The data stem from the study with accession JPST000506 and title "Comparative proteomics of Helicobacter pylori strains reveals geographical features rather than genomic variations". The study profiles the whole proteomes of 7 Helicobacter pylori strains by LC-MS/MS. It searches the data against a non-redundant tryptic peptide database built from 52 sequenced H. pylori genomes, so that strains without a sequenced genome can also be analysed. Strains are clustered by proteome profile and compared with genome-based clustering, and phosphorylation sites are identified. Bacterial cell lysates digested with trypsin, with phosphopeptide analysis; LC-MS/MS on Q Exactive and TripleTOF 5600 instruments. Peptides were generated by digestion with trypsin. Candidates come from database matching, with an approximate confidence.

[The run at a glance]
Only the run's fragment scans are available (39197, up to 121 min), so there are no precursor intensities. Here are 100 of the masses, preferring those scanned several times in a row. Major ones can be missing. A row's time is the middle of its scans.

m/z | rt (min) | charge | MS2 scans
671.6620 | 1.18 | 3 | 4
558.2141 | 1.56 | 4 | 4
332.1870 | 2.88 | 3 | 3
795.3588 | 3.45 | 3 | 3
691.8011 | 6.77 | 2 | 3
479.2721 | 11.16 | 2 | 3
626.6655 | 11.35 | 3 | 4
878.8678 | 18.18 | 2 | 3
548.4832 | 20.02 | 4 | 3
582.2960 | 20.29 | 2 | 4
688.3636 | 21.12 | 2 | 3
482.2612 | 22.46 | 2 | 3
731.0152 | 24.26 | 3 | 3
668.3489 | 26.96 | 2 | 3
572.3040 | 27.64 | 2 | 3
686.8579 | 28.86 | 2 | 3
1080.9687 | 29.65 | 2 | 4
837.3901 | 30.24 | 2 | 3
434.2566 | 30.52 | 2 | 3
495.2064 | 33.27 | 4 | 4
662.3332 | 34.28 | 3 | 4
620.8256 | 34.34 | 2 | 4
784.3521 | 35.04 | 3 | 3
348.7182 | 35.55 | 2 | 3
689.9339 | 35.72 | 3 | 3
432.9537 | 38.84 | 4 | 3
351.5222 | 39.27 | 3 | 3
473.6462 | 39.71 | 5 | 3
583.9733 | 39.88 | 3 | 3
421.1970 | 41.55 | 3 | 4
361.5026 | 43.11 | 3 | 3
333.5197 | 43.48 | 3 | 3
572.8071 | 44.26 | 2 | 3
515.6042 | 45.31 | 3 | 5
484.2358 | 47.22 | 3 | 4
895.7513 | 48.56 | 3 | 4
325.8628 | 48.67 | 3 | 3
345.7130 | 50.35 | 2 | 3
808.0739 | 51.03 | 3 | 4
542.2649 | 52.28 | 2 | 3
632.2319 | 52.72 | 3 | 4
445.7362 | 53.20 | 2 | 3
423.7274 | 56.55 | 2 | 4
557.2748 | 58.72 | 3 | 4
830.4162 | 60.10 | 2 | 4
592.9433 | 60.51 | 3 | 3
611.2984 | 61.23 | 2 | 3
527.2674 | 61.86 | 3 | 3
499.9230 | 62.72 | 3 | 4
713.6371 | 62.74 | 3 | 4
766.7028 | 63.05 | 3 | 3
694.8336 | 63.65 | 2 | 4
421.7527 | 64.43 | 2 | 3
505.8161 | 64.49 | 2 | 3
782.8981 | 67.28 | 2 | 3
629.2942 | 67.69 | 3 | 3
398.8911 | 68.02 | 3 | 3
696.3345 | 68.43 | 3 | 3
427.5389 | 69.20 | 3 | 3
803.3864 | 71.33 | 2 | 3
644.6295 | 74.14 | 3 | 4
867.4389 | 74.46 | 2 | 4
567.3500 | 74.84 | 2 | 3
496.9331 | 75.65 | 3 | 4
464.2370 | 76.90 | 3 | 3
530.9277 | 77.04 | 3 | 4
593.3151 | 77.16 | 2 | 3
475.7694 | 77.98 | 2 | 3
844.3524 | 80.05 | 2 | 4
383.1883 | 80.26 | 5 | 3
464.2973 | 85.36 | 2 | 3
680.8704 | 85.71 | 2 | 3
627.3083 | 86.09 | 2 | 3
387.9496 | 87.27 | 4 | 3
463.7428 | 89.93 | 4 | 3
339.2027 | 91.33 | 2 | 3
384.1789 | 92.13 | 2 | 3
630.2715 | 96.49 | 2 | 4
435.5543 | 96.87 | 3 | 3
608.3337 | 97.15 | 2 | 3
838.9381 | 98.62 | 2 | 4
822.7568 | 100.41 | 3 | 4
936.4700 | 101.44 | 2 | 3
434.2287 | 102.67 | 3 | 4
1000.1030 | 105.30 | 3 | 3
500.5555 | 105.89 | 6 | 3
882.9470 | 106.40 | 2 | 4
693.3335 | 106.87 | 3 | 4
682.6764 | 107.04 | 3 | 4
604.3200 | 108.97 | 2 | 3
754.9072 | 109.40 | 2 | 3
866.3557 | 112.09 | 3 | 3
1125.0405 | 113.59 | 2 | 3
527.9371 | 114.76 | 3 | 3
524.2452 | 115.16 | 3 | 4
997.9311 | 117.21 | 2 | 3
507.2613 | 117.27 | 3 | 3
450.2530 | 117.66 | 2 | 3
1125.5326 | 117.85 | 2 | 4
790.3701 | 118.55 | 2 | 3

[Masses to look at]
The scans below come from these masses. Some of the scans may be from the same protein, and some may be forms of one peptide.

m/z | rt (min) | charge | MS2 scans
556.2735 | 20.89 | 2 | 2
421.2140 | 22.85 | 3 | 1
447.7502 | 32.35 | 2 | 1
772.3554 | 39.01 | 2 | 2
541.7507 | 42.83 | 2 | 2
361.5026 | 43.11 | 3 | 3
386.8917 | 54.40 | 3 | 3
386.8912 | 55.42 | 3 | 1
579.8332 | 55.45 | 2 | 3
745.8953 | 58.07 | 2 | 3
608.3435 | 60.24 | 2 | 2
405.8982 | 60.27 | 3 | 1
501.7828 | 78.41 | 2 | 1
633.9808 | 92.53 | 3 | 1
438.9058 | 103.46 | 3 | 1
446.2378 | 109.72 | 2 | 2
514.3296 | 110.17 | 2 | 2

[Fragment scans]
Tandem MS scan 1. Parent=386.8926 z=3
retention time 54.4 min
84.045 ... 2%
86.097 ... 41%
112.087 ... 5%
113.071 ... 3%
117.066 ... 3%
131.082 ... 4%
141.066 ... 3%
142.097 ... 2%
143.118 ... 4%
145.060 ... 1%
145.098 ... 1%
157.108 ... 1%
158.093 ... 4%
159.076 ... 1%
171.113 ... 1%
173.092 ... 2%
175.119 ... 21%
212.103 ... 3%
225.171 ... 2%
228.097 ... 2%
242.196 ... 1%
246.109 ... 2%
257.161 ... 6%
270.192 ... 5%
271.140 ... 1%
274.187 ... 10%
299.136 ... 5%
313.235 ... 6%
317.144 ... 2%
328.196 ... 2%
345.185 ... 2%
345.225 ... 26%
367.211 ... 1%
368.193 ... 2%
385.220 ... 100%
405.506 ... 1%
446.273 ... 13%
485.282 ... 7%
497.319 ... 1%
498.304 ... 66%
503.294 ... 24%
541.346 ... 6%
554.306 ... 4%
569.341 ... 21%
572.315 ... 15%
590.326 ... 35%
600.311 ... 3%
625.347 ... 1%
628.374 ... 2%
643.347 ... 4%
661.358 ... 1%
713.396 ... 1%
Putative peptide: RLDIASGTAVR
Assignment confidence: high
Source protein: Urease subunit alpha (ureA, Q9ZMZ4)
Peak labels:
84.045 ... 2% none
86.097 ... 41% imm. L/I
112.087 ... 5% imm. R-NH3
113.071 ... 3% none
117.066 ... 3% internal SG-CO
131.082 ... 4% internal AS-CO
141.066 ... 3% internal AS-H2O
142.097 ... 2% none
143.118 ... 4% internal AV-CO
145.060 ... 1% internal SG
145.098 ... 1% internal TA-CO
157.108 ... 1% y1-H2O+
158.093 ... 4% y1-NH3+
159.076 ... 1% internal AS
171.113 ... 1% internal AV
173.092 ... 2% internal TA
175.119 ... 21% y1+
212.103 ... 3% none
225.171 ... 2% none
228.097 ... 2% internal SGT-H2O
242.196 ... 1% a2+
246.109 ... 2% internal SGT
257.161 ... 6% y2-NH3+
270.192 ... 5% b2+
271.140 ... 1% none
274.187 ... 10% y2+
299.136 ... 5% none
313.235 ... 6% none
317.144 ... 2% internal ASGT
328.196 ... 2% y3-NH3+
345.185 ... 2% none
345.225 ... 26% y3+
367.211 ... 1% b3-H2O+
368.193 ... 2% b3-NH3+
385.220 ... 100% b3+
405.506 ... 1% none
446.273 ... 13% y4+
485.282 ... 7% y5-H2O+
497.319 ... 1% none
498.304 ... 66% b4+
503.294 ... 24% y5+
541.346 ... 6% a5+
554.306 ... 4% none
569.341 ... 21% b5+
572.315 ... 15% y6-H2O+
590.326 ... 35% y6+
600.311 ... 3% none
625.347 ... 1% none
628.374 ... 2% none
643.347 ... 4% y7-H2O+
661.358 ... 1% y7+
713.396 ... 1% b7+

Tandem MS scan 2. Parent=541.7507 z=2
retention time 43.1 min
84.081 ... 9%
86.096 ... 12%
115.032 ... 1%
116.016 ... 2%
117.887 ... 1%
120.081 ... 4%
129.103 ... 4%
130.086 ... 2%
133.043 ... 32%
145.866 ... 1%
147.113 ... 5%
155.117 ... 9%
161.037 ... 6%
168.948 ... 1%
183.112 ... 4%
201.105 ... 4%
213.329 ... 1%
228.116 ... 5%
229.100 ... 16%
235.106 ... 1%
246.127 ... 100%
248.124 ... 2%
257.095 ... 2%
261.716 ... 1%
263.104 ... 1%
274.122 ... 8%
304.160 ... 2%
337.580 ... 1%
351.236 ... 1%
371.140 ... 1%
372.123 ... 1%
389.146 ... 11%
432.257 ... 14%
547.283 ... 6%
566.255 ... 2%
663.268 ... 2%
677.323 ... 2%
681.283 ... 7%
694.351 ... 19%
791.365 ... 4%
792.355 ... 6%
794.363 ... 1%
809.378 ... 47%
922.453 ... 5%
Putative peptide: C[Carbamidomethyl]LDFDREK
Assignment confidence: high
Source protein: Urease subunit alpha (ureA, Q9ZMZ4)
Peak labels:
84.081 ... 9% imm. K-NH3
86.096 ... 12% imm. L/I
115.032 ... 1% none
116.016 ... 2% none
117.887 ... 1% none
120.081 ... 4% imm. F
129.103 ... 4% y1-H2O+
130.086 ... 2% y1-NH3+
133.043 ... 32% a1+
145.866 ... 1% none
147.113 ... 5% y1+
155.117 ... 9% none
161.037 ... 6% none
168.948 ... 1% none
183.112 ... 4% none
201.105 ... 4% none
213.329 ... 1% none
228.116 ... 5% none
229.100 ... 16% none
235.106 ... 1% internal DF-CO
246.127 ... 100% a2+
248.124 ... 2% none
257.095 ... 2% none
261.716 ... 1% none
263.104 ... 1% internal DF
274.122 ... 8% b2+
304.160 ... 2% none
337.580 ... 1% none
351.236 ... 1% none
371.140 ... 1% b3-H2O+
372.123 ... 1% none
389.146 ... 11% b3+
432.257 ... 14% y3+
547.283 ... 6% y4+
566.255 ... 2% none
663.268 ... 2% none
677.323 ... 2% y5-NH3+
681.283 ... 7% none
694.351 ... 19% y5+
791.365 ... 4% y6-H2O+
792.355 ... 6% y6-NH3+
794.363 ... 1% none
809.378 ... 47% y6+
922.453 ... 5% y7+

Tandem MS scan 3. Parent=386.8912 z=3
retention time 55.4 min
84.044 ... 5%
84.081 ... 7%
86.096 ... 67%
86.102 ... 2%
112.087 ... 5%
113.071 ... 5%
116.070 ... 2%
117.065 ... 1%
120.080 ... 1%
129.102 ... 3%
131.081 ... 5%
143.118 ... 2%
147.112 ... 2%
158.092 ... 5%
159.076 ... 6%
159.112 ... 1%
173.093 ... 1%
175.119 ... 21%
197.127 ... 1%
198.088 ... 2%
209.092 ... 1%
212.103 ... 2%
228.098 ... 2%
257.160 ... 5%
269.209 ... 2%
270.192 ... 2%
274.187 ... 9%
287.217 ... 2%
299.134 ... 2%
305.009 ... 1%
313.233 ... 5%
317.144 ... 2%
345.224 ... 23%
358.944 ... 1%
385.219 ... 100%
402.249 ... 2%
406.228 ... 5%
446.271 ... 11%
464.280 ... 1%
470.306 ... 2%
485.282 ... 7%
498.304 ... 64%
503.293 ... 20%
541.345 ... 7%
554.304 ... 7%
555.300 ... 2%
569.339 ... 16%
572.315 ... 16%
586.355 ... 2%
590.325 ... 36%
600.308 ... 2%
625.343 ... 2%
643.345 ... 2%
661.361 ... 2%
The same precursor as scan 1. Recurring here: that scan's b5+, y1+, y2+, y3+, y4+, y5+, y6+ and y7+.
Putative peptide: RLDIASGTAVR
Assignment confidence: high
Source protein: Urease subunit alpha (ureA, Q9ZMZ4)
Peak labels:
84.044 ... 5% none
84.081 ... 7% none
86.096 ... 67% imm. L/I
86.102 ... 2% none
112.087 ... 5% imm. R-NH3
113.071 ... 5% none
116.070 ... 2% none
117.065 ... 1% none
120.080 ... 1% none
129.102 ... 3% none
131.081 ... 5% internal AS-CO
143.118 ... 2% none
147.112 ... 2% none
158.092 ... 5% y1-NH3+
159.076 ... 6% internal AS
159.112 ... 1% none
173.093 ... 1% internal TA
175.119 ... 21% y1+
197.127 ... 1% none
198.088 ... 2% none
209.092 ... 1% none
212.103 ... 2% none
228.098 ... 2% none
257.160 ... 5% y2-NH3+
269.209 ... 2% none
270.192 ... 2% b2+
274.187 ... 9% y2+
287.217 ... 2% none
299.134 ... 2% none
305.009 ... 1% none
313.233 ... 5% none
317.144 ... 2% internal ASGT
345.224 ... 23% y3+
358.944 ... 1% none
385.219 ... 100% b3+
402.249 ... 2% none
406.228 ... 5% none
446.271 ... 11% y4+
464.280 ... 1% none
470.306 ... 2% a4+
485.282 ... 7% y5-H2O+
498.304 ... 64% b4+
503.293 ... 20% y5+
541.345 ... 7% a5+
554.304 ... 7% none
555.300 ... 2% none
569.339 ... 16% b5+
572.315 ... 16% y6-H2O+
586.355 ... 2% none
590.325 ... 36% y6+
600.308 ... 2% none
625.343 ... 2% none
643.345 ... 2% y7-H2O+
661.361 ... 2% y7+

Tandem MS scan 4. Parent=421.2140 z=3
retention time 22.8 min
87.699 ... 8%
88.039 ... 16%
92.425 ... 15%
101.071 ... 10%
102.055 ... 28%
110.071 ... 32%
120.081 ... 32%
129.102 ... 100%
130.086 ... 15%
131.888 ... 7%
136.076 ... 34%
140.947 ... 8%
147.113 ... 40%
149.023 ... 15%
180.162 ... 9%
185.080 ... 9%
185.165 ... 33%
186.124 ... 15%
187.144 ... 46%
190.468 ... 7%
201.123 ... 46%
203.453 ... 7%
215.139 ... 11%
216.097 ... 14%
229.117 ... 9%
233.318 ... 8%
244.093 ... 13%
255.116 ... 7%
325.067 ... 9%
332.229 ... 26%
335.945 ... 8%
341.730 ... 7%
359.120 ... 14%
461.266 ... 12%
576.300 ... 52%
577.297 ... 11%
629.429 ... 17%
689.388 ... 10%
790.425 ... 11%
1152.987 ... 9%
Putative peptide: NEDITIN[Deamidated]EGKK
Assignment confidence: high
Source protein: Urease subunit alpha (ureA, Q9ZMZ4)
Peak labels:
87.699 ... 8% none
88.039 ... 16% imm. D
92.425 ... 15% none
101.071 ... 10% none
102.055 ... 28% imm. E
110.071 ... 32% none
120.081 ... 32% none
129.102 ... 100% y1-H2O+
130.086 ... 15% y1-NH3+
131.888 ... 7% none
136.076 ... 34% none
140.947 ... 8% none
147.113 ... 40% y1+
149.023 ... 15% none
180.162 ... 9% none
185.080 ... 9% none
185.165 ... 33% none
186.124 ... 15% none
187.144 ... 46% none
190.468 ... 7% none
201.123 ... 46% none
203.453 ... 7% none
215.139 ... 11% none
216.097 ... 14% a2+
229.117 ... 9% none
233.318 ... 8% none
244.093 ... 13% b2+
255.116 ... 7% none
325.067 ... 9% none
332.229 ... 26% y3+
335.945 ... 8% none
341.730 ... 7% none
359.120 ... 14% b3+
461.266 ... 12% y4+
576.300 ... 52% y5+
577.297 ... 11% none
629.429 ... 17% none
689.388 ... 10% y6+
790.425 ... 11% y7+
1152.987 ... 9% none

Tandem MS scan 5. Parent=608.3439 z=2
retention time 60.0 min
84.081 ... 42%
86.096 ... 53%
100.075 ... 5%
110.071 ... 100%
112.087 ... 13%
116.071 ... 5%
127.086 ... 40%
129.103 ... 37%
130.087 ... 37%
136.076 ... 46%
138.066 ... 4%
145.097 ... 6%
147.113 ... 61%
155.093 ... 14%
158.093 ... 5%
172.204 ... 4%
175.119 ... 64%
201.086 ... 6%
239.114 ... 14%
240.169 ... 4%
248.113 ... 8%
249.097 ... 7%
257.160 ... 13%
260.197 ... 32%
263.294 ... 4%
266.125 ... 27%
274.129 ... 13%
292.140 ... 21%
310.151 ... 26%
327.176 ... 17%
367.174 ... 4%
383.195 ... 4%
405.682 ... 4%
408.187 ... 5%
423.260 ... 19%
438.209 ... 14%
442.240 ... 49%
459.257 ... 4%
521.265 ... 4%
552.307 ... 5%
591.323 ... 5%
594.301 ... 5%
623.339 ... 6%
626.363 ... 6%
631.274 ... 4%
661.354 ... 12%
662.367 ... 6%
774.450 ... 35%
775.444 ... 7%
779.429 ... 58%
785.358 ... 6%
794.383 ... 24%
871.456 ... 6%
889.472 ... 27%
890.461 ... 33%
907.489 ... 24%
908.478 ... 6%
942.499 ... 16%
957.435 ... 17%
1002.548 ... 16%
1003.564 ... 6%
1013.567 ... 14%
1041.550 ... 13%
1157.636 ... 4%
Against scan 1, this peptide measures about 57.02 Da heavier. The peaks in common include scan 1's y1+ and y7+. Shifted by that mass: scan 1's b3+ to 442.240, b5+ to 626.363.
Putative peptide: [Carbamidomethyl]-RLDIASGTAVR
Assignment confidence: medium
Source protein: Urease subunit alpha (ureA, Q9ZMZ4), if the peptide is right
Peak labels:
84.081 ... 42% none
86.096 ... 53% imm. L/I
100.075 ... 5% none
110.071 ... 100% none
112.087 ... 13% imm. R-NH3
116.071 ... 5% none
127.086 ... 40% none
129.103 ... 37% none
130.087 ... 37% none
136.076 ... 46% none
138.066 ... 4% none
145.097 ... 6% none
147.113 ... 61% none
155.093 ... 14% none
158.093 ... 5% y1-NH3+
172.204 ... 4% none
175.119 ... 64% y1+
201.086 ... 6% none
239.114 ... 14% none
240.169 ... 4% none
248.113 ... 8% none
249.097 ... 7% none
257.160 ... 13% y2-NH3+
260.197 ... 32% none
263.294 ... 4% none
266.125 ... 27% none
274.129 ... 13% none
292.140 ... 21% none
310.151 ... 26% none
327.176 ... 17% none
367.174 ... 4% none
383.195 ... 4% none
405.682 ... 4% none
408.187 ... 5% none
423.260 ... 19% none
438.209 ... 14% none
442.240 ... 49% b3+
459.257 ... 4% none
521.265 ... 4% none
552.307 ... 5% none
591.323 ... 5% none
594.301 ... 5% none
623.339 ... 6% none
626.363 ... 6% b5+
631.274 ... 4% none
661.354 ... 12% y7+
662.367 ... 6% none
774.450 ... 35% y8+
775.444 ... 7% none
779.429 ... 58% none
785.358 ... 6% none
794.383 ... 24% none
871.456 ... 6% b8+
889.472 ... 27% y9+
890.461 ... 33% none
907.489 ... 24% none
908.478 ... 6% none
942.499 ... 16% b9+
957.435 ... 17% none
1002.548 ... 16% y10+
1003.564 ... 6% none
1013.567 ... 14% a10+
1041.550 ... 13% b10+
1157.636 ... 4% none

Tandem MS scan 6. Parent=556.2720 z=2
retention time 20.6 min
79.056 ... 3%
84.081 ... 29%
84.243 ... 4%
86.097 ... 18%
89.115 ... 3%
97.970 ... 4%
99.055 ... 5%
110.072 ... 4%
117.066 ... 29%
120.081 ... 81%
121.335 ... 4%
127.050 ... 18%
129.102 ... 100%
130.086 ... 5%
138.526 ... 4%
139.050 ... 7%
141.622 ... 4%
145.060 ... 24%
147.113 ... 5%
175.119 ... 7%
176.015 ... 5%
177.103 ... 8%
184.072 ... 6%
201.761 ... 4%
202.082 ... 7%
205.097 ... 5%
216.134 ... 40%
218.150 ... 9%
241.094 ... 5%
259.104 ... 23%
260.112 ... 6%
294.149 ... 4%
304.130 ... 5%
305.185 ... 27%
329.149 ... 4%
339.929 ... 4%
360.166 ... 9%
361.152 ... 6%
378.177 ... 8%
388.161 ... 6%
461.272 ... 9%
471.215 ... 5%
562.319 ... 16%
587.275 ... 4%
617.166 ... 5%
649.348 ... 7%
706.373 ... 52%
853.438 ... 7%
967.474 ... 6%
Putative peptide: GSGGFGSTGVSKA
Assignment confidence: high
Source protein: Deoxyuridine 5'-triphosphate nucleotidohydrolase (dut, O25536)
Peak labels:
79.056 ... 3% none
84.081 ... 29% imm. K-NH3
84.243 ... 4% none
86.097 ... 18% none
89.115 ... 3% none
97.970 ... 4% none
99.055 ... 5% none
110.072 ... 4% none
117.066 ... 29% a2+
120.081 ... 81% imm. F
121.335 ... 4% none
127.050 ... 18% b2-H2O+
129.102 ... 100% none
130.086 ... 5% none
138.526 ... 4% none
139.050 ... 7% none
141.622 ... 4% none
145.060 ... 24% b2+
147.113 ... 5% none
175.119 ... 7% none
176.015 ... 5% none
177.103 ... 8% internal GF-CO
184.072 ... 6% b3-H2O+
201.761 ... 4% none
202.082 ... 7% b3+
205.097 ... 5% internal GF
216.134 ... 40% internal SK
218.150 ... 9% y2+
241.094 ... 5% b4-H2O+
259.104 ... 23% b4+
260.112 ... 6% none
294.149 ... 4% none
304.130 ... 5% none
305.185 ... 27% y3+
329.149 ... 4% none
339.929 ... 4% none
360.166 ... 9% none
361.152 ... 6% none
378.177 ... 8% none
388.161 ... 6% b5-H2O+
461.272 ... 9% y5+
471.215 ... 5% none
562.319 ... 16% y6+
587.275 ... 4% none
617.166 ... 5% none
649.348 ... 7% y7+
706.373 ... 52% y8+
853.438 ... 7% y9+
967.474 ... 6% y11+

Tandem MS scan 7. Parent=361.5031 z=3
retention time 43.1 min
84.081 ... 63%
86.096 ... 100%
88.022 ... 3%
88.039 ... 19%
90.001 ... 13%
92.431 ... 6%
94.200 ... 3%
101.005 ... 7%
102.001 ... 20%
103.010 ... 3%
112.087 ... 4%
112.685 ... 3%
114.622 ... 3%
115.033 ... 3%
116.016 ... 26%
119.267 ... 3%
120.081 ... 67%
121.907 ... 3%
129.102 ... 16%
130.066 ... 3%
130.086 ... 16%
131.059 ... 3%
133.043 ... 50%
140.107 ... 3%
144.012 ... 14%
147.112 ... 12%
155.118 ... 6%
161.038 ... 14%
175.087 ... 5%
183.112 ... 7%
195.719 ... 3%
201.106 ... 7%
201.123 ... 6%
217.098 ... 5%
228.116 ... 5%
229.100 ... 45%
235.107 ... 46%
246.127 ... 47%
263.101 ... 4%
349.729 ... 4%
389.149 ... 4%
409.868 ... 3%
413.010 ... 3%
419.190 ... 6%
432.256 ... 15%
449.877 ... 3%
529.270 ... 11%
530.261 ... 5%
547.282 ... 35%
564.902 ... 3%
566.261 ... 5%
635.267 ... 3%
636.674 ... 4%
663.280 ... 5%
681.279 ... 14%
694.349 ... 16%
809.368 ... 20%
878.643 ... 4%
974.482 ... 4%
Same neutral mass as scan 2, at another charge and at about the same time. The peaks in common include scan 2's b3+, y1+, y3+, y4+, y5+ and y6+.
Putative peptide: C[Carbamidomethyl]LDFDREK
Assignment confidence: high
Source protein: Urease subunit alpha (ureA, Q9ZMZ4)
Peak labels:
84.081 ... 63% imm. K-NH3
86.096 ... 100% imm. L/I
88.022 ... 3% none
88.039 ... 19% imm. D
90.001 ... 13% none
92.431 ... 6% none
94.200 ... 3% none
101.005 ... 7% none
102.001 ... 20% none
103.010 ... 3% none
112.087 ... 4% imm. R-NH3
112.685 ... 3% none
114.622 ... 3% none
115.033 ... 3% none
116.016 ... 26% none
119.267 ... 3% none
120.081 ... 67% imm. F
121.907 ... 3% none
129.102 ... 16% y1-H2O+
130.066 ... 3% y2-NH3++
130.086 ... 16% y1-NH3+
131.059 ... 3% none
133.043 ... 50% a1+
140.107 ... 3% none
144.012 ... 14% none
147.112 ... 12% y1+
155.118 ... 6% none
161.038 ... 14% none
175.087 ... 5% none
183.112 ... 7% none
195.719 ... 3% none
201.106 ... 7% none
201.123 ... 6% none
217.098 ... 5% none
228.116 ... 5% none
229.100 ... 45% none
235.107 ... 46% internal DF-CO
246.127 ... 47% a2+
263.101 ... 4% internal DF
349.729 ... 4% none
389.149 ... 4% b3+
409.868 ... 3% none
413.010 ... 3% none
419.190 ... 6% none
432.256 ... 15% y3+
449.877 ... 3% none
529.270 ... 11% y4-H2O+
530.261 ... 5% y4-NH3+
547.282 ... 35% y4+
564.902 ... 3% none
566.261 ... 5% none
635.267 ... 3% none
636.674 ... 4% none
663.280 ... 5% none
681.279 ... 14% none
694.349 ... 16% y5+
809.368 ... 20% y6+
878.643 ... 4% none
974.482 ... 4% none

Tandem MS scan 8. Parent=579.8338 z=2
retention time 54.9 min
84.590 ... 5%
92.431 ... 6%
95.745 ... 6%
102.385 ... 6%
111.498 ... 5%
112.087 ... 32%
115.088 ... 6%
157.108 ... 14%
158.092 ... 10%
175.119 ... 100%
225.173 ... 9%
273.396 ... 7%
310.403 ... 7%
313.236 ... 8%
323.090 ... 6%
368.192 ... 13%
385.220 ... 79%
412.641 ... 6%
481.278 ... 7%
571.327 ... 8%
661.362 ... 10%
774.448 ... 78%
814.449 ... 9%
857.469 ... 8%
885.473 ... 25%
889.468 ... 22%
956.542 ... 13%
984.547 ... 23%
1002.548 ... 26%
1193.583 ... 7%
Same neutral mass as scan 3, in a different charge state and at about the same time. Shared peaks include scan 3's b3+, y1+ and y7+.
Putative peptide: RLDIASGTAVR
Assignment confidence: high
Source protein: Urease subunit alpha (ureA, Q9ZMZ4)
Peak labels:
84.590 ... 5% none
92.431 ... 6% none
95.745 ... 6% none
102.385 ... 6% none
111.498 ... 5% none
112.087 ... 32% imm. R-NH3
115.088 ... 6% none
157.108 ... 14% y1-H2O+
158.092 ... 10% y1-NH3+
175.119 ... 100% y1+
225.173 ... 9% none
273.396 ... 7% none
310.403 ... 7% none
313.236 ... 8% none
323.090 ... 6% none
368.192 ... 13% b3-NH3+
385.220 ... 79% b3+
412.641 ... 6% none
481.278 ... 7% b4-NH3+
571.327 ... 8% p-NH3++
661.362 ... 10% y7+
774.448 ... 78% y8+
814.449 ... 9% b8+
857.469 ... 8% none
885.473 ... 25% b9+
889.468 ... 22% y9+
956.542 ... 13% none
984.547 ... 23% b10+
1002.548 ... 26% y10+
1193.583 ... 7% none

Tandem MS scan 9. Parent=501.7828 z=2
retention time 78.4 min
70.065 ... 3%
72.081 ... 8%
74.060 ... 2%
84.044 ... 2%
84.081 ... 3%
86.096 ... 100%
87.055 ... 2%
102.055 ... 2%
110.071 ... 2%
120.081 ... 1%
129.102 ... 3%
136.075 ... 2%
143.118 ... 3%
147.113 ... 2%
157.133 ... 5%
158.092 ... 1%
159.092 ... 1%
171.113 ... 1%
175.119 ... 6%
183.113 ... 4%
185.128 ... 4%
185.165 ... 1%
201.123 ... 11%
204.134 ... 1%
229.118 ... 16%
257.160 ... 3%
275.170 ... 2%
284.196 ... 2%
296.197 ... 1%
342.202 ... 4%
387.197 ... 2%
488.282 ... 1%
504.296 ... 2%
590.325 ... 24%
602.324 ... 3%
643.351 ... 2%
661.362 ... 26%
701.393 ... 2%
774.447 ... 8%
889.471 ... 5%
Relative to scan 3, this peptide measures about 156.10 Da lighter. Recurring here: scan 3's y1+, y6+ and y7+. Moved by the same mass: that scan's b3+ to 229.118 (b2+ here), b4+ to 342.202 (b3+ here).
Putative peptide: LDIASGTAVR
Assignment confidence: high
Source protein: Urease subunit alpha (ureA, Q9ZMZ4)
Peak labels:
70.065 ... 3% none
72.081 ... 8% imm. V
74.060 ... 2% imm. T
84.044 ... 2% none
84.081 ... 3% none
86.096 ... 100% imm. L/I
87.055 ... 2% none
102.055 ... 2% none
110.071 ... 2% none
120.081 ... 1% none
129.102 ... 3% none
136.075 ... 2% none
143.118 ... 3% internal AV-CO
147.113 ... 2% none
157.133 ... 5% internal IA-CO
158.092 ... 1% y1-NH3+
159.092 ... 1% none
171.113 ... 1% internal AV
175.119 ... 6% y1+
183.113 ... 4% none
185.128 ... 4% internal IA
185.165 ... 1% none
201.123 ... 11% a2+
204.134 ... 1% none
229.118 ... 16% b2+
257.160 ... 3% y2-NH3+
275.170 ... 2% none
284.196 ... 2% none
296.197 ... 1% none
342.202 ... 4% b3+
387.197 ... 2% none
488.282 ... 1% none
504.296 ... 2% none
590.325 ... 24% y6+
602.324 ... 3% none
643.351 ... 2% y7-H2O+
661.362 ... 26% y7+
701.393 ... 2% none
774.447 ... 8% y8+
889.471 ... 5% y9+

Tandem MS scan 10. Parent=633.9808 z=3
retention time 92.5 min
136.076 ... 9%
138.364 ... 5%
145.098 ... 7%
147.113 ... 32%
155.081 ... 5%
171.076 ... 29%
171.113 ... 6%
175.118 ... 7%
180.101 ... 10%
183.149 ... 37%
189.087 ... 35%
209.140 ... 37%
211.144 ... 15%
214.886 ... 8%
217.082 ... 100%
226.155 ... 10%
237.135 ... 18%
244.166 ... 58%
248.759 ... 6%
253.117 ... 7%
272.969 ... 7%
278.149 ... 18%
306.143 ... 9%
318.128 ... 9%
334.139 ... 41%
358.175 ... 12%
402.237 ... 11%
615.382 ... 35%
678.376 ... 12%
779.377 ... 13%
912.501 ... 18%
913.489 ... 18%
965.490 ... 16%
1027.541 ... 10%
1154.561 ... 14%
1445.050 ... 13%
Putative peptide: TDTPIM[Oxidation]AQNPHYISAPK
Assignment confidence: fairly high
Source protein: NADH-quinone oxidoreductase subunit D (nuoD, Q9ZJW4)
Peak labels:
136.076 ... 9% imm. Y
138.364 ... 5% none
145.098 ... 7% none
147.113 ... 32% y1+
155.081 ... 5% none
171.076 ... 29% none
171.113 ... 6% none
175.118 ... 7% none
180.101 ... 10% none
183.149 ... 37% internal PI-CO
189.087 ... 35% a2+
209.140 ... 37% none
211.144 ... 15% internal PI
214.886 ... 8% none
217.082 ... 100% b2+
226.155 ... 10% y2-H2O+
237.135 ... 18% none
244.166 ... 58% y2+
248.759 ... 6% none
253.117 ... 7% none
272.969 ... 7% none
278.149 ... 18% none
306.143 ... 9% none
318.128 ... 9% b3+
334.139 ... 41% none
358.175 ... 12% none
402.237 ... 11% y4+
615.382 ... 35% none
678.376 ... 12% y6+
779.377 ... 13% none
912.501 ... 18% y8+
913.489 ... 18% none
965.490 ... 16% none
1027.541 ... 10% none
1154.561 ... 14% none
1445.050 ... 13% none

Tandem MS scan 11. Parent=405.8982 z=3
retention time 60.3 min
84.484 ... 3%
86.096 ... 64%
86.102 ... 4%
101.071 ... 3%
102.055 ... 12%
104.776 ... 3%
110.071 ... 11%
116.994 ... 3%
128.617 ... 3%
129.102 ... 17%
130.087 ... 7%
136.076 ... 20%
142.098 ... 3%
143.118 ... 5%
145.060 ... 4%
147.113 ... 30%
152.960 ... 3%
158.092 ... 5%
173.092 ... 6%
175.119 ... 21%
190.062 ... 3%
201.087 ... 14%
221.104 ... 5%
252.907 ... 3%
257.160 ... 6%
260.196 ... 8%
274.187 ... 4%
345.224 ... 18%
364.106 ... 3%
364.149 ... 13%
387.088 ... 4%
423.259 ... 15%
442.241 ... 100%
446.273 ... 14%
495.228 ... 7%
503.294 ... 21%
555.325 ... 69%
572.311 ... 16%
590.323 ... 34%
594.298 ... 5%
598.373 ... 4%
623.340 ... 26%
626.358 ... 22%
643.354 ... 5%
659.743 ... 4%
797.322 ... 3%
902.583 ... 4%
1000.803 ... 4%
Compared with scan 1, the neutral mass is about 57.02 Da heavier. Shared peaks include scan 1's y1+, y2+, y3+, y4+, y5+ and y6+. Shifted by that mass: that scan's b3+ to 442.241, b4+ to 555.325, b5+ to 626.358.
Putative peptide: [Carbamidomethyl]-RLDIASGTAVR
Assignment confidence: medium
Source protein: Urease subunit alpha (ureA, Q9ZMZ4), if the peptide is right
Peak labels:
84.484 ... 3% none
86.096 ... 64% imm. L/I
86.102 ... 4% none
101.071 ... 3% none
102.055 ... 12% none
104.776 ... 3% none
110.071 ... 11% none
116.994 ... 3% none
128.617 ... 3% none
129.102 ... 17% none
130.087 ... 7% none
136.076 ... 20% none
142.098 ... 3% none
143.118 ... 5% none
145.060 ... 4% internal SG
147.113 ... 30% none
152.960 ... 3% none
158.092 ... 5% y1-NH3+
173.092 ... 6% internal TA
175.119 ... 21% y1+
190.062 ... 3% none
201.087 ... 14% none
221.104 ... 5% none
252.907 ... 3% none
257.160 ... 6% y2-NH3+
260.196 ... 8% none
274.187 ... 4% y2+
345.224 ... 18% y3+
364.106 ... 3% none
364.149 ... 13% none
387.088 ... 4% none
423.259 ... 15% none
442.241 ... 100% b3+
446.273 ... 14% y4+
495.228 ... 7% none
503.294 ... 21% y5+
555.325 ... 69% b4+
572.311 ... 16% y6-H2O+
590.323 ... 34% y6+
594.298 ... 5% none
598.373 ... 4% none
623.340 ... 26% none
626.358 ... 22% b5+
643.354 ... 5% y7-H2O+
659.743 ... 4% none
797.322 ... 3% none
902.583 ... 4% none
1000.803 ... 4% none

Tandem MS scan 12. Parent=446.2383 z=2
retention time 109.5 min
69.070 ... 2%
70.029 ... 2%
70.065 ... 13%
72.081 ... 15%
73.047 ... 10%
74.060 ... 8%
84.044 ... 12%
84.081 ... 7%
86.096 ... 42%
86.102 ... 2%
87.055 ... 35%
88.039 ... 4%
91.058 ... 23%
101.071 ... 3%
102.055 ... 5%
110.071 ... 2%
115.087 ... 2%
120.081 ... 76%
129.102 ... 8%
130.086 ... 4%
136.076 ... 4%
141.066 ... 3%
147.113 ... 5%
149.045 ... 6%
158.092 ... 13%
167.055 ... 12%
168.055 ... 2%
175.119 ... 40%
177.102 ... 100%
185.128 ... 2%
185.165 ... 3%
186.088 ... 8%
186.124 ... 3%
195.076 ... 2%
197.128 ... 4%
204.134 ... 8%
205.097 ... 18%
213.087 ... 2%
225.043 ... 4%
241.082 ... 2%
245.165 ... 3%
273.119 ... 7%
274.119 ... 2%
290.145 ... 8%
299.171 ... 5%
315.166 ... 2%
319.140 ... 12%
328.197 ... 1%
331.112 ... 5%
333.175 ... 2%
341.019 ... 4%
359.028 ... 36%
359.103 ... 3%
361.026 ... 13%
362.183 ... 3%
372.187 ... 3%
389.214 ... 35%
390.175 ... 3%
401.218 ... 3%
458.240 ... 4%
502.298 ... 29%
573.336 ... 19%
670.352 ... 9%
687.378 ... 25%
Putative peptide: GFNALVDR
Assignment confidence: high
Source protein: Urease subunit alpha (ureA, Q9ZMZ4)
Peak labels:
69.070 ... 2% none
70.029 ... 2% none
70.065 ... 13% none
72.081 ... 15% imm. V
73.047 ... 10% none
74.060 ... 8% none
84.044 ... 12% none
84.081 ... 7% none
86.096 ... 42% imm. L/I
86.102 ... 2% none
87.055 ... 35% imm. N
88.039 ... 4% imm. D
91.058 ... 23% none
101.071 ... 3% none
102.055 ... 5% none
110.071 ... 2% none
115.087 ... 2% none
120.081 ... 76% imm. F
129.102 ... 8% none
130.086 ... 4% none
136.076 ... 4% none
141.066 ... 3% none
147.113 ... 5% none
149.045 ... 6% none
158.092 ... 13% y1-NH3+
167.055 ... 12% none
168.055 ... 2% none
175.119 ... 40% y1+
177.102 ... 100% a2+
185.128 ... 2% internal AL
185.165 ... 3% none
186.088 ... 8% internal NA
186.124 ... 3% none
195.076 ... 2% none
197.128 ... 4% none
204.134 ... 8% none
205.097 ... 18% b2+
213.087 ... 2% none
225.043 ... 4% none
241.082 ... 2% none
245.165 ... 3% none
273.119 ... 7% y2-NH3+
274.119 ... 2% none
290.145 ... 8% y2+
299.171 ... 5% internal NAL
315.166 ... 2% none
319.140 ... 12% b3+
328.197 ... 1% none
331.112 ... 5% none
333.175 ... 2% none
341.019 ... 4% none
359.028 ... 36% none
359.103 ... 3% none
361.026 ... 13% none
362.183 ... 3% a4+
372.187 ... 3% y3-NH3+
389.214 ... 35% y3+
390.175 ... 3% b4+
401.218 ... 3% none
458.240 ... 4% none
502.298 ... 29% y4+
573.336 ... 19% y5+
670.352 ... 9% y6-NH3+
687.378 ... 25% y6+

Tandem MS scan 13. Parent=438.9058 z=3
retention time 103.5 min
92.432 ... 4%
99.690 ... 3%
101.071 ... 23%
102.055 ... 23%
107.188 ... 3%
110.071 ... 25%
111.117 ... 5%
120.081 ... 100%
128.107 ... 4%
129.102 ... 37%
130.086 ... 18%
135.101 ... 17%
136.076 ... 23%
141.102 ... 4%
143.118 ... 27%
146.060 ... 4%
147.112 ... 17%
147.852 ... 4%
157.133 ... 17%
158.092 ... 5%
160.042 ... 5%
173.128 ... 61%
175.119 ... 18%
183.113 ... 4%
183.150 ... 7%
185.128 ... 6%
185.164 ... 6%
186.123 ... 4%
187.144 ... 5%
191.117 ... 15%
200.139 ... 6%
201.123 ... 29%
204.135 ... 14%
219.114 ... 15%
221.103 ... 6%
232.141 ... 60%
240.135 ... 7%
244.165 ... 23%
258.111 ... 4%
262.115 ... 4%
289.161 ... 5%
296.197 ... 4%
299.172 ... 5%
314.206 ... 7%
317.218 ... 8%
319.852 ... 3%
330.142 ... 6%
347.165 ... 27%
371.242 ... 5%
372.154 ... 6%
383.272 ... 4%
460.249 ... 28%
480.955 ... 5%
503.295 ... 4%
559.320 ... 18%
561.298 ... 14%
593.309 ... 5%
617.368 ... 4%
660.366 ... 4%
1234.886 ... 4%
Putative peptide: TVLANEQVIDGR
Assignment confidence: high
Source protein: Leucine--tRNA ligase (leuS, Q9ZJ63)
Peak labels:
92.432 ... 4% none
99.690 ... 3% none
101.071 ... 23% imm. Q
102.055 ... 23% imm. E
107.188 ... 3% none
110.071 ... 25% none
111.117 ... 5% none
120.081 ... 100% none
128.107 ... 4% none
129.102 ... 37% none
130.086 ... 18% none
135.101 ... 17% none
136.076 ... 23% none
141.102 ... 4% none
143.118 ... 27% none
146.060 ... 4% none
147.112 ... 17% none
147.852 ... 4% none
157.133 ... 17% none
158.092 ... 5% y1-NH3+
160.042 ... 5% none
173.128 ... 61% a2+
175.119 ... 18% y1+
183.113 ... 4% b2-H2O+
183.150 ... 7% none
185.128 ... 6% none
185.164 ... 6% none
186.123 ... 4% none
187.144 ... 5% none
191.117 ... 15% none
200.139 ... 6% none
201.123 ... 29% b2+
204.135 ... 14% none
219.114 ... 15% none
221.103 ... 6% none
232.141 ... 60% y2+
240.135 ... 7% none
244.165 ... 23% none
258.111 ... 4% none
262.115 ... 4% none
289.161 ... 5% none
296.197 ... 4% b3-H2O+
299.172 ... 5% internal LAN
314.206 ... 7% b3+
317.218 ... 8% none
319.852 ... 3% none
330.142 ... 6% y3-NH3+
347.165 ... 27% y3+
371.242 ... 5% none
372.154 ... 6% internal NEQ
383.272 ... 4% none
460.249 ... 28% y4+
480.955 ... 5% none
503.295 ... 4% none
559.320 ... 18% y5+
561.298 ... 14% none
593.309 ... 5% none
617.368 ... 4% none
660.366 ... 4% none
1234.886 ... 4% none

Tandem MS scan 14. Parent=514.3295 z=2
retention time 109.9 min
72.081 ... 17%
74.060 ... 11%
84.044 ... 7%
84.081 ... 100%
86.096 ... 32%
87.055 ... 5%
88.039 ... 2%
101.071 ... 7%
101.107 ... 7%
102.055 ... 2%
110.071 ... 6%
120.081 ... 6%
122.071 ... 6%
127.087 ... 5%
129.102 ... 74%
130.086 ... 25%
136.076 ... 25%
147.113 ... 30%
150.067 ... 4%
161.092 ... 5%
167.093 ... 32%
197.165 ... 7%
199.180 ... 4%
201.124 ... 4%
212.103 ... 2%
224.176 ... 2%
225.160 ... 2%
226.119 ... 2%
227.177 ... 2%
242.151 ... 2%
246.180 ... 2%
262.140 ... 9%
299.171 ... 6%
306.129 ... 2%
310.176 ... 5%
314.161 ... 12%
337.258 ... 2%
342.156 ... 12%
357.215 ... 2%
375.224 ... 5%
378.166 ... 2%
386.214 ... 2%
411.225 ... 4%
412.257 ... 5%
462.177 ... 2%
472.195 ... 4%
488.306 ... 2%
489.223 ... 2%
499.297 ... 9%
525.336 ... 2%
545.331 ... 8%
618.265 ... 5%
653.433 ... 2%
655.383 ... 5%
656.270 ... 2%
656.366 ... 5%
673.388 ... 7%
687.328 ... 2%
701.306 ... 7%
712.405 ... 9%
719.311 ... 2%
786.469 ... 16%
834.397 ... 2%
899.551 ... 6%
Putative peptide: KLIQGLLDK
Assignment confidence: high
Source protein: NADH-quinone oxidoreductase subunit D (nuoD, Q9ZJW4)
Peak labels:
72.081 ... 17% none
74.060 ... 11% none
84.044 ... 7% imm. Q-NH3
84.081 ... 100% imm. K-NH3
86.096 ... 32% imm. L/I
87.055 ... 5% none
88.039 ... 2% imm. D
101.071 ... 7% imm. Q
101.107 ... 7% a1+
102.055 ... 2% none
110.071 ... 6% none
120.081 ... 6% none
122.071 ... 6% none
127.087 ... 5% none
129.102 ... 74% y1-H2O+
130.086 ... 25% y1-NH3+
136.076 ... 25% none
147.113 ... 30% y1+
150.067 ... 4% none
161.092 ... 5% none
167.093 ... 32% none
197.165 ... 7% none
199.180 ... 4% none
201.124 ... 4% none
212.103 ... 2% none
224.176 ... 2% b2-H2O+
225.160 ... 2% b2-NH3+
226.119 ... 2% none
227.177 ... 2% none
242.151 ... 2% none
246.180 ... 2% none
262.140 ... 9% y2+
299.171 ... 6% internal IQG
306.129 ... 2% none
310.176 ... 5% none
314.161 ... 12% none
337.258 ... 2% b3-H2O+
342.156 ... 12% none
357.215 ... 2% y3-H2O+
375.224 ... 5% y3+
378.166 ... 2% none
386.214 ... 2% none
411.225 ... 4% none
412.257 ... 5% internal LIQG
462.177 ... 2% none
472.195 ... 4% none
488.306 ... 2% y4+
489.223 ... 2% none
499.297 ... 9% none
525.336 ... 2% none
545.331 ... 8% y5+
618.265 ... 5% none
653.433 ... 2% b6+
655.383 ... 5% y6-H2O+
656.270 ... 2% none
656.366 ... 5% y6-NH3+
673.388 ... 7% y6+
687.328 ... 2% none
701.306 ... 7% none
712.405 ... 9% none
719.311 ... 2% none
786.469 ... 16% y7+
834.397 ... 2% none
899.551 ... 6% y8+

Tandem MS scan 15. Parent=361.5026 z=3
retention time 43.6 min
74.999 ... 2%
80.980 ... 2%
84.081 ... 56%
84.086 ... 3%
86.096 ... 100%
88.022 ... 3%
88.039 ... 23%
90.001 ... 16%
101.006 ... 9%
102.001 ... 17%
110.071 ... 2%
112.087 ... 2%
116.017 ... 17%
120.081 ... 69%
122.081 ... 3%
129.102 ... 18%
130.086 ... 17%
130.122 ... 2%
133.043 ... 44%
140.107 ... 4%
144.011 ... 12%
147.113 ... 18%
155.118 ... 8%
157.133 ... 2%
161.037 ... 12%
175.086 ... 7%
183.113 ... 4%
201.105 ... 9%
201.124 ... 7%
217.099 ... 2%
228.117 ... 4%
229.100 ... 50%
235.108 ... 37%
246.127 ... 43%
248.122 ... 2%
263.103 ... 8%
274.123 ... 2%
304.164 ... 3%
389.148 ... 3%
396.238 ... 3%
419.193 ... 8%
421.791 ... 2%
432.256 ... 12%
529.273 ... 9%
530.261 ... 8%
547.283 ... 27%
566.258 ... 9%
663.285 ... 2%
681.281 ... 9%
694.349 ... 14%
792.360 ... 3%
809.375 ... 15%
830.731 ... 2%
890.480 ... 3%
The same neutral mass as scan 2, in a different charge state. Shared peaks include that scan's b2+, b3+, y1+, y3+, y4+, y5+ and y6+.
Putative peptide: C[Carbamidomethyl]LDFDREK
Assignment confidence: high
Source protein: Urease subunit alpha (ureA, Q9ZMZ4)
Peak labels:
74.999 ... 2% none
80.980 ... 2% none
84.081 ... 56% imm. K-NH3
84.086 ... 3% none
86.096 ... 100% imm. L/I
88.022 ... 3% none
88.039 ... 23% imm. D
90.001 ... 16% none
101.006 ... 9% none
102.001 ... 17% none
110.071 ... 2% none
112.087 ... 2% imm. R-NH3
116.017 ... 17% none
120.081 ... 69% imm. F
122.081 ... 3% none
129.102 ... 18% y1-H2O+
130.086 ... 17% y1-NH3+
130.122 ... 2% none
133.043 ... 44% a1+
140.107 ... 4% none
144.011 ... 12% none
147.113 ... 18% y1+
155.118 ... 8% none
157.133 ... 2% none
161.037 ... 12% none
175.086 ... 7% none
183.113 ... 4% none
201.105 ... 9% none
201.124 ... 7% none
217.099 ... 2% none
228.117 ... 4% none
229.100 ... 50% none
235.108 ... 37% internal DF-CO
246.127 ... 43% a2+
248.122 ... 2% none
263.103 ... 8% internal DF
274.123 ... 2% b2+
304.164 ... 3% none
389.148 ... 3% b3+
396.238 ... 3% none
419.193 ... 8% none
421.791 ... 2% none
432.256 ... 12% y3+
529.273 ... 9% y4-H2O+
530.261 ... 8% y4-NH3+
547.283 ... 27% y4+
566.258 ... 9% none
663.285 ... 2% none
681.281 ... 9% none
694.349 ... 14% y5+
792.360 ... 3% y6-NH3+
809.375 ... 15% y6+
830.731 ... 2% none
890.480 ... 3% none

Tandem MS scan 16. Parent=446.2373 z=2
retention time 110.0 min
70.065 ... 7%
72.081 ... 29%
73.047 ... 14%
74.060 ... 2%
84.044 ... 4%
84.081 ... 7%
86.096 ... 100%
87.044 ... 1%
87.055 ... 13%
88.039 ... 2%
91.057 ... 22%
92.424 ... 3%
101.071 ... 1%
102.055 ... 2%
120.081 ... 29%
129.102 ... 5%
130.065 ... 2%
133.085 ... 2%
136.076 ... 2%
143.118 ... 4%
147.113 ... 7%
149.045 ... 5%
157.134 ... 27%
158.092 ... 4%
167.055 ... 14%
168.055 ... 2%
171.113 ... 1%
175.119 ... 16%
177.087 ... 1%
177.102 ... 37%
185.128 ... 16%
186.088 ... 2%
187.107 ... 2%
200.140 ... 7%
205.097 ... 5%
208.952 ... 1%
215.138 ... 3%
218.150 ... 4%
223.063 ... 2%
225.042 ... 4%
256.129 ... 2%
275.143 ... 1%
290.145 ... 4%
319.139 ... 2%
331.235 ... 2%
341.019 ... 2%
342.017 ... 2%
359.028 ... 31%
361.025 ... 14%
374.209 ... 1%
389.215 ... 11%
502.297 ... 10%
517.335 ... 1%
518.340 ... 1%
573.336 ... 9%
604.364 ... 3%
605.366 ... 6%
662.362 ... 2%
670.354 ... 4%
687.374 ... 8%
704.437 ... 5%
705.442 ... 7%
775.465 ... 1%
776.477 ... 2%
Same precursor as scan 12. The peaks in common include scan 12's b2+, b3+, y1+, y2+, y3+, y4+, y5+ and y6+.
Putative peptide: GFNALVDR
Assignment confidence: high
Source protein: Urease subunit alpha (ureA, Q9ZMZ4)
Peak labels:
70.065 ... 7% none
72.081 ... 29% imm. V
73.047 ... 14% none
74.060 ... 2% none
84.044 ... 4% none
84.081 ... 7% none
86.096 ... 100% imm. L/I
87.044 ... 1% none
87.055 ... 13% imm. N
88.039 ... 2% imm. D
91.057 ... 22% none
92.424 ... 3% none
101.071 ... 1% none
102.055 ... 2% none
120.081 ... 29% imm. F
129.102 ... 5% none
130.065 ... 2% none
133.085 ... 2% none
136.076 ... 2% none
143.118 ... 4% none
147.113 ... 7% none
149.045 ... 5% none
157.134 ... 27% internal AL-CO
158.092 ... 4% y1-NH3+
167.055 ... 14% none
168.055 ... 2% none
171.113 ... 1% none
175.119 ... 16% y1+
177.087 ... 1% none
177.102 ... 37% a2+
185.128 ... 16% internal AL
186.088 ... 2% internal NA
187.107 ... 2% none
200.140 ... 7% none
205.097 ... 5% b2+
208.952 ... 1% none
215.138 ... 3% none
218.150 ... 4% none
223.063 ... 2% none
225.042 ... 4% none
256.129 ... 2% none
275.143 ... 1% none
290.145 ... 4% y2+
319.139 ... 2% b3+
331.235 ... 2% none
341.019 ... 2% none
342.017 ... 2% none
359.028 ... 31% none
361.025 ... 14% none
374.209 ... 1% none
389.215 ... 11% y3+
502.297 ... 10% y4+
517.335 ... 1% none
518.340 ... 1% none
573.336 ... 9% y5+
604.364 ... 3% none
605.366 ... 6% none
662.362 ... 2% none
670.354 ... 4% y6-NH3+
687.374 ... 8% y6+
704.437 ... 5% none
705.442 ... 7% none
775.465 ... 1% none
776.477 ... 2% none

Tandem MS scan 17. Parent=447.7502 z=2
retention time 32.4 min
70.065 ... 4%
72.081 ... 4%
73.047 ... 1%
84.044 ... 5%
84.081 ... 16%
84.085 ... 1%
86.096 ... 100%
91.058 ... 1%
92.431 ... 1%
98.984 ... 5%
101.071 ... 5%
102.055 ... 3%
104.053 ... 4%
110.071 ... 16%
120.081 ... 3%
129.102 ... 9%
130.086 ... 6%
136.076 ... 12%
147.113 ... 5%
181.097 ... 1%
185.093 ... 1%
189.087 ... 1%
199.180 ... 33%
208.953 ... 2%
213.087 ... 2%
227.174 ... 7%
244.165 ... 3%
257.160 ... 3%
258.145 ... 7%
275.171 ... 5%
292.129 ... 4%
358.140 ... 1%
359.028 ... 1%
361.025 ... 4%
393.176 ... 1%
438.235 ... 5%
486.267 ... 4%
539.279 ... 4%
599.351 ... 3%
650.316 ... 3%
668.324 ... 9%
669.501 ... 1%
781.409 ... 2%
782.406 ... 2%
Putative peptide: LLETYQK
Assignment confidence: high
Source protein: Peptide chain release factor 2 (prfB, P55999)
Peak labels:
70.065 ... 4% none
72.081 ... 4% none
73.047 ... 1% none
84.044 ... 5% imm. E-H2O
84.081 ... 16% imm. K-NH3
84.085 ... 1% none
86.096 ... 100% imm. L/I
91.058 ... 1% none
92.431 ... 1% none
98.984 ... 5% none
101.071 ... 5% imm. Q
102.055 ... 3% imm. E
104.053 ... 4% none
110.071 ... 16% none
120.081 ... 3% none
129.102 ... 9% y1-H2O+
130.086 ... 6% y1-NH3+
136.076 ... 12% imm. Y
147.113 ... 5% y1+
181.097 ... 1% none
185.093 ... 1% none
189.087 ... 1% none
199.180 ... 33% a2+
208.953 ... 2% none
213.087 ... 2% none
227.174 ... 7% b2+
244.165 ... 3% none
257.160 ... 3% y2-H2O+
258.145 ... 7% y2-NH3+
275.171 ... 5% y2+
292.129 ... 4% internal YQ
358.140 ... 1% none
359.028 ... 1% none
361.025 ... 4% none
393.176 ... 1% internal TYQ
438.235 ... 5% y3+
486.267 ... 4% none
539.279 ... 4% y4+
599.351 ... 3% none
650.316 ... 3% y5-H2O+
668.324 ... 9% y5+
669.501 ... 1% none
781.409 ... 2% y6+
782.406 ... 2% none

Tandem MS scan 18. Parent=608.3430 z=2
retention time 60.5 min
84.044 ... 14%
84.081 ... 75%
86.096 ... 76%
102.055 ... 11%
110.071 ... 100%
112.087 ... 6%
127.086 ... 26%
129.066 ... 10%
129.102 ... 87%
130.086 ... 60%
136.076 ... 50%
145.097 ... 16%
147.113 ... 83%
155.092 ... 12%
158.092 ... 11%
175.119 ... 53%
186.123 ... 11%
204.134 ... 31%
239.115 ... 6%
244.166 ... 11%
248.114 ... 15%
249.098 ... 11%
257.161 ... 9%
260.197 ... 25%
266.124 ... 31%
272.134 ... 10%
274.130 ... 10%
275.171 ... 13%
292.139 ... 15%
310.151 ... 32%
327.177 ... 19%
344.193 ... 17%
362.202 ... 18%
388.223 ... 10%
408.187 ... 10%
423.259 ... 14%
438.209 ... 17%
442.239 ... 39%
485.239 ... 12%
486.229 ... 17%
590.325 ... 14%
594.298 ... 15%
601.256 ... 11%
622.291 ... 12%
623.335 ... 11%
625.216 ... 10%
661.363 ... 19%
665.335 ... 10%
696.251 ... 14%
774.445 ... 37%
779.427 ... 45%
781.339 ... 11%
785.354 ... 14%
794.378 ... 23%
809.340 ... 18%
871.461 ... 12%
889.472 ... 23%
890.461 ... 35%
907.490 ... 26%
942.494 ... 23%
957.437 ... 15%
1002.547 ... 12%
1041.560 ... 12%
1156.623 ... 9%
Against scan 1, this peptide measures about 57.02 Da heavier. Recurring here: scan 1's y1+, y6+ and y7+. Shifted by that mass: scan 1's b3+ to 442.239.
Putative peptide: [Carbamidomethyl]-RLDIASGTAVR
Assignment confidence: fairly high
Source protein: Urease subunit alpha (ureA, Q9ZMZ4)
Peak labels:
84.044 ... 14% none
84.081 ... 75% none
86.096 ... 76% imm. L/I
102.055 ... 11% none
110.071 ... 100% none
112.087 ... 6% imm. R-NH3
127.086 ... 26% none
129.066 ... 10% none
129.102 ... 87% none
130.086 ... 60% none
136.076 ... 50% none
145.097 ... 16% none
147.113 ... 83% none
155.092 ... 12% none
158.092 ... 11% y1-NH3+
175.119 ... 53% y1+
186.123 ... 11% none
204.134 ... 31% none
239.115 ... 6% none
244.166 ... 11% none
248.114 ... 15% none
249.098 ... 11% none
257.161 ... 9% y2-NH3+
260.197 ... 25% none
266.124 ... 31% none
272.134 ... 10% none
274.130 ... 10% none
275.171 ... 13% none
292.139 ... 15% none
310.151 ... 32% none
327.177 ... 19% none
344.193 ... 17% none
362.202 ... 18% none
388.223 ... 10% none
408.187 ... 10% none
423.259 ... 14% none
438.209 ... 17% none
442.239 ... 39% b3+
485.239 ... 12% none
486.229 ... 17% none
590.325 ... 14% y6+
594.298 ... 15% none
601.256 ... 11% none
622.291 ... 12% none
623.335 ... 11% none
625.216 ... 10% none
661.363 ... 19% y7+
665.335 ... 10% none
696.251 ... 14% none
774.445 ... 37% y8+
779.427 ... 45% none
781.339 ... 11% none
785.354 ... 14% none
794.378 ... 23% none
809.340 ... 18% none
871.461 ... 12% b8+
889.472 ... 23% y9+
890.461 ... 35% none
907.490 ... 26% none
942.494 ... 23% b9+
957.437 ... 15% none
1002.547 ... 12% y10+
1041.560 ... 12% b10+
1156.623 ... 9% none

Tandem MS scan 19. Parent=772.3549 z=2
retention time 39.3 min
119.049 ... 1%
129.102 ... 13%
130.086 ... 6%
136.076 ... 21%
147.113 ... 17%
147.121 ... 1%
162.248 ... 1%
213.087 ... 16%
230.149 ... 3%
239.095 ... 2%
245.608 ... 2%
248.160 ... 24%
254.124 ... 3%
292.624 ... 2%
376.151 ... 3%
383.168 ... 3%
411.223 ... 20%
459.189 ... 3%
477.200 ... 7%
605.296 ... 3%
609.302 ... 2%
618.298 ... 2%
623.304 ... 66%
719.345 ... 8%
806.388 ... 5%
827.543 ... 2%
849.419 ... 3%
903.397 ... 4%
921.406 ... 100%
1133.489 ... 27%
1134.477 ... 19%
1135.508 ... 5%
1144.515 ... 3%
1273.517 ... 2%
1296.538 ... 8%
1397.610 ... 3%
Putative peptide: NREFATSDPDYTK
Assignment confidence: high
Source protein: Leucine--tRNA ligase (leuS, Q9ZJ63)
Peak labels:
119.049 ... 1% none
129.102 ... 13% y1-H2O+
130.086 ... 6% y1-NH3+
136.076 ... 21% imm. Y
147.113 ... 17% y1+
147.121 ... 1% none
162.248 ... 1% none
213.087 ... 16% internal DP
230.149 ... 3% y2-H2O+
239.095 ... 2% none
245.608 ... 2% none
248.160 ... 24% y2+
254.124 ... 3% b2-NH3+
292.624 ... 2% none
376.151 ... 3% internal PDY
383.168 ... 3% b3-NH3+
411.223 ... 20% y3+
459.189 ... 3% none
477.200 ... 7% internal PDYT
605.296 ... 3% y5-H2O+
609.302 ... 2% none
618.298 ... 2% b5+
623.304 ... 66% y5+
719.345 ... 8% b6+
806.388 ... 5% none
827.543 ... 2% none
849.419 ... 3% none
903.397 ... 4% b8-H2O+
921.406 ... 100% b8+
1133.489 ... 27% b10+
1134.477 ... 19% none
1135.508 ... 5% none
1144.515 ... 3% y10+
1273.517 ... 2% none
1296.538 ... 8% b11+
1397.610 ... 3% none

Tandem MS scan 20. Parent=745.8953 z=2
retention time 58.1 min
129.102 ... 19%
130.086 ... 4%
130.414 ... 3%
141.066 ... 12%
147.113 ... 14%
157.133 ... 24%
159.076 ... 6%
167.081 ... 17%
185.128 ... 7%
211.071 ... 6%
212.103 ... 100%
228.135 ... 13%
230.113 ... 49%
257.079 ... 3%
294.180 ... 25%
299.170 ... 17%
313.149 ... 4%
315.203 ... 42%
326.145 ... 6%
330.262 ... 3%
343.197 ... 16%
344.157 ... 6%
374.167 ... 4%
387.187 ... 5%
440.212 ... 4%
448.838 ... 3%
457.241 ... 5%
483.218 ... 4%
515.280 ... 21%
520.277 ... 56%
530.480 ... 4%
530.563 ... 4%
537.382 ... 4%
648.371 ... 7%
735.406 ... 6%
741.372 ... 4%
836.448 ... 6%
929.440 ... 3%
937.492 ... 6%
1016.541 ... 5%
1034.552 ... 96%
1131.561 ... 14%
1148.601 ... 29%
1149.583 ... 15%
Putative peptide: ASAINPTTSKPEFK
Assignment confidence: high
Source protein: a variant or close relative of Leucine--tRNA ligase (leuS, Q9ZJ63)
Peak labels:
129.102 ... 19% y1-H2O+
130.086 ... 4% y1-NH3+
130.414 ... 3% none
141.066 ... 12% b2-H2O+
147.113 ... 14% y1+
157.133 ... 24% internal AI-CO
159.076 ... 6% b2+
167.081 ... 17% none
185.128 ... 7% internal AI
211.071 ... 6% none
212.103 ... 100% b3-H2O+
228.135 ... 13% internal IN
230.113 ... 49% b3+
257.079 ... 3% none
294.180 ... 25% y2+
299.170 ... 17% internal AIN
313.149 ... 4% internal NPT
315.203 ... 42% a4+
326.145 ... 6% none
330.262 ... 3% none
343.197 ... 16% b4+
344.157 ... 6% none
374.167 ... 4% none
387.187 ... 5% internal PTTS
440.212 ... 4% b5-NH3+
448.838 ... 3% none
457.241 ... 5% b5+
483.218 ... 4% none
515.280 ... 21% internal PTTSK
520.277 ... 56% y4+
530.480 ... 4% none
530.563 ... 4% none
537.382 ... 4% none
648.371 ... 7% y5+
735.406 ... 6% y6+
741.372 ... 4% none
836.448 ... 6% y7+
929.440 ... 3% none
937.492 ... 6% y8+
1016.541 ... 5% y9-H2O+
1034.552 ... 96% y9+
1131.561 ... 14% y10-NH3+
1148.601 ... 29% y10+
1149.583 ... 15% none

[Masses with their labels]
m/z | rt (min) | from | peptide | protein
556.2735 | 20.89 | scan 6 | GSGGFGSTGVSKA | dut
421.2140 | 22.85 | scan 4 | NEDITIN[Deamidated]EGKK | ureA
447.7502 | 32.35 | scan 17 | LLETYQK | prfB
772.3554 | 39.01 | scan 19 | NREFATSDPDYTK | leuS
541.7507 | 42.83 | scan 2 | C[Carbamidomethyl]LDFDREK | ureA
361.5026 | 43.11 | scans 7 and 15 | C[Carbamidomethyl]LDFDREK | ureA
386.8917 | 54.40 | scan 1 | RLDIASGTAVR | ureA
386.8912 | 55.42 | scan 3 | RLDIASGTAVR | ureA
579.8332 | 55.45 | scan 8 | RLDIASGTAVR | ureA
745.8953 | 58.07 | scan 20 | ASAINPTTSKPEFK | a variant or close relative of leuS
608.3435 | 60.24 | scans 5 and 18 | [Carbamidomethyl]-RLDIASGTAVR | ureA
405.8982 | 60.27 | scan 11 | [Carbamidomethyl]-RLDIASGTAVR (uncertain) | ureA, if the peptide is right
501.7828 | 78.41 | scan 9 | LDIASGTAVR | ureA
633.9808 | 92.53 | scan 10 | TDTPIM[Oxidation]AQNPHYISAPK | nuoD
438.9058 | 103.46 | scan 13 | TVLANEQVIDGR | leuS
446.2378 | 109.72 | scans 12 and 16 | GFNALVDR | ureA
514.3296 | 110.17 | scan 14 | KLIQGLLDK | nuoD

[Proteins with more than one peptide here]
- Scans 1, 2, 3, 4, 7, 8, 9, 12, 15, 16 and 18: 5 peptides of Urease subunit alpha (ureA, Q9ZMZ4). These scans cover residues 115-125, 153-160, 165-175 and 197-204 of its 238 residues. Scans 5 and 11 may belong here too.
- Scans 10 and 14: 2 peptides of NADH-quinone oxidoreductase subunit D (nuoD, Q9ZJW4). These scans cover residues 200-208 and 298-314 of its 409 residues.
- Scans 13, 19 and 20: 3 peptides of Leucine--tRNA ligase (leuS, Q9ZJ63) or of its close relatives.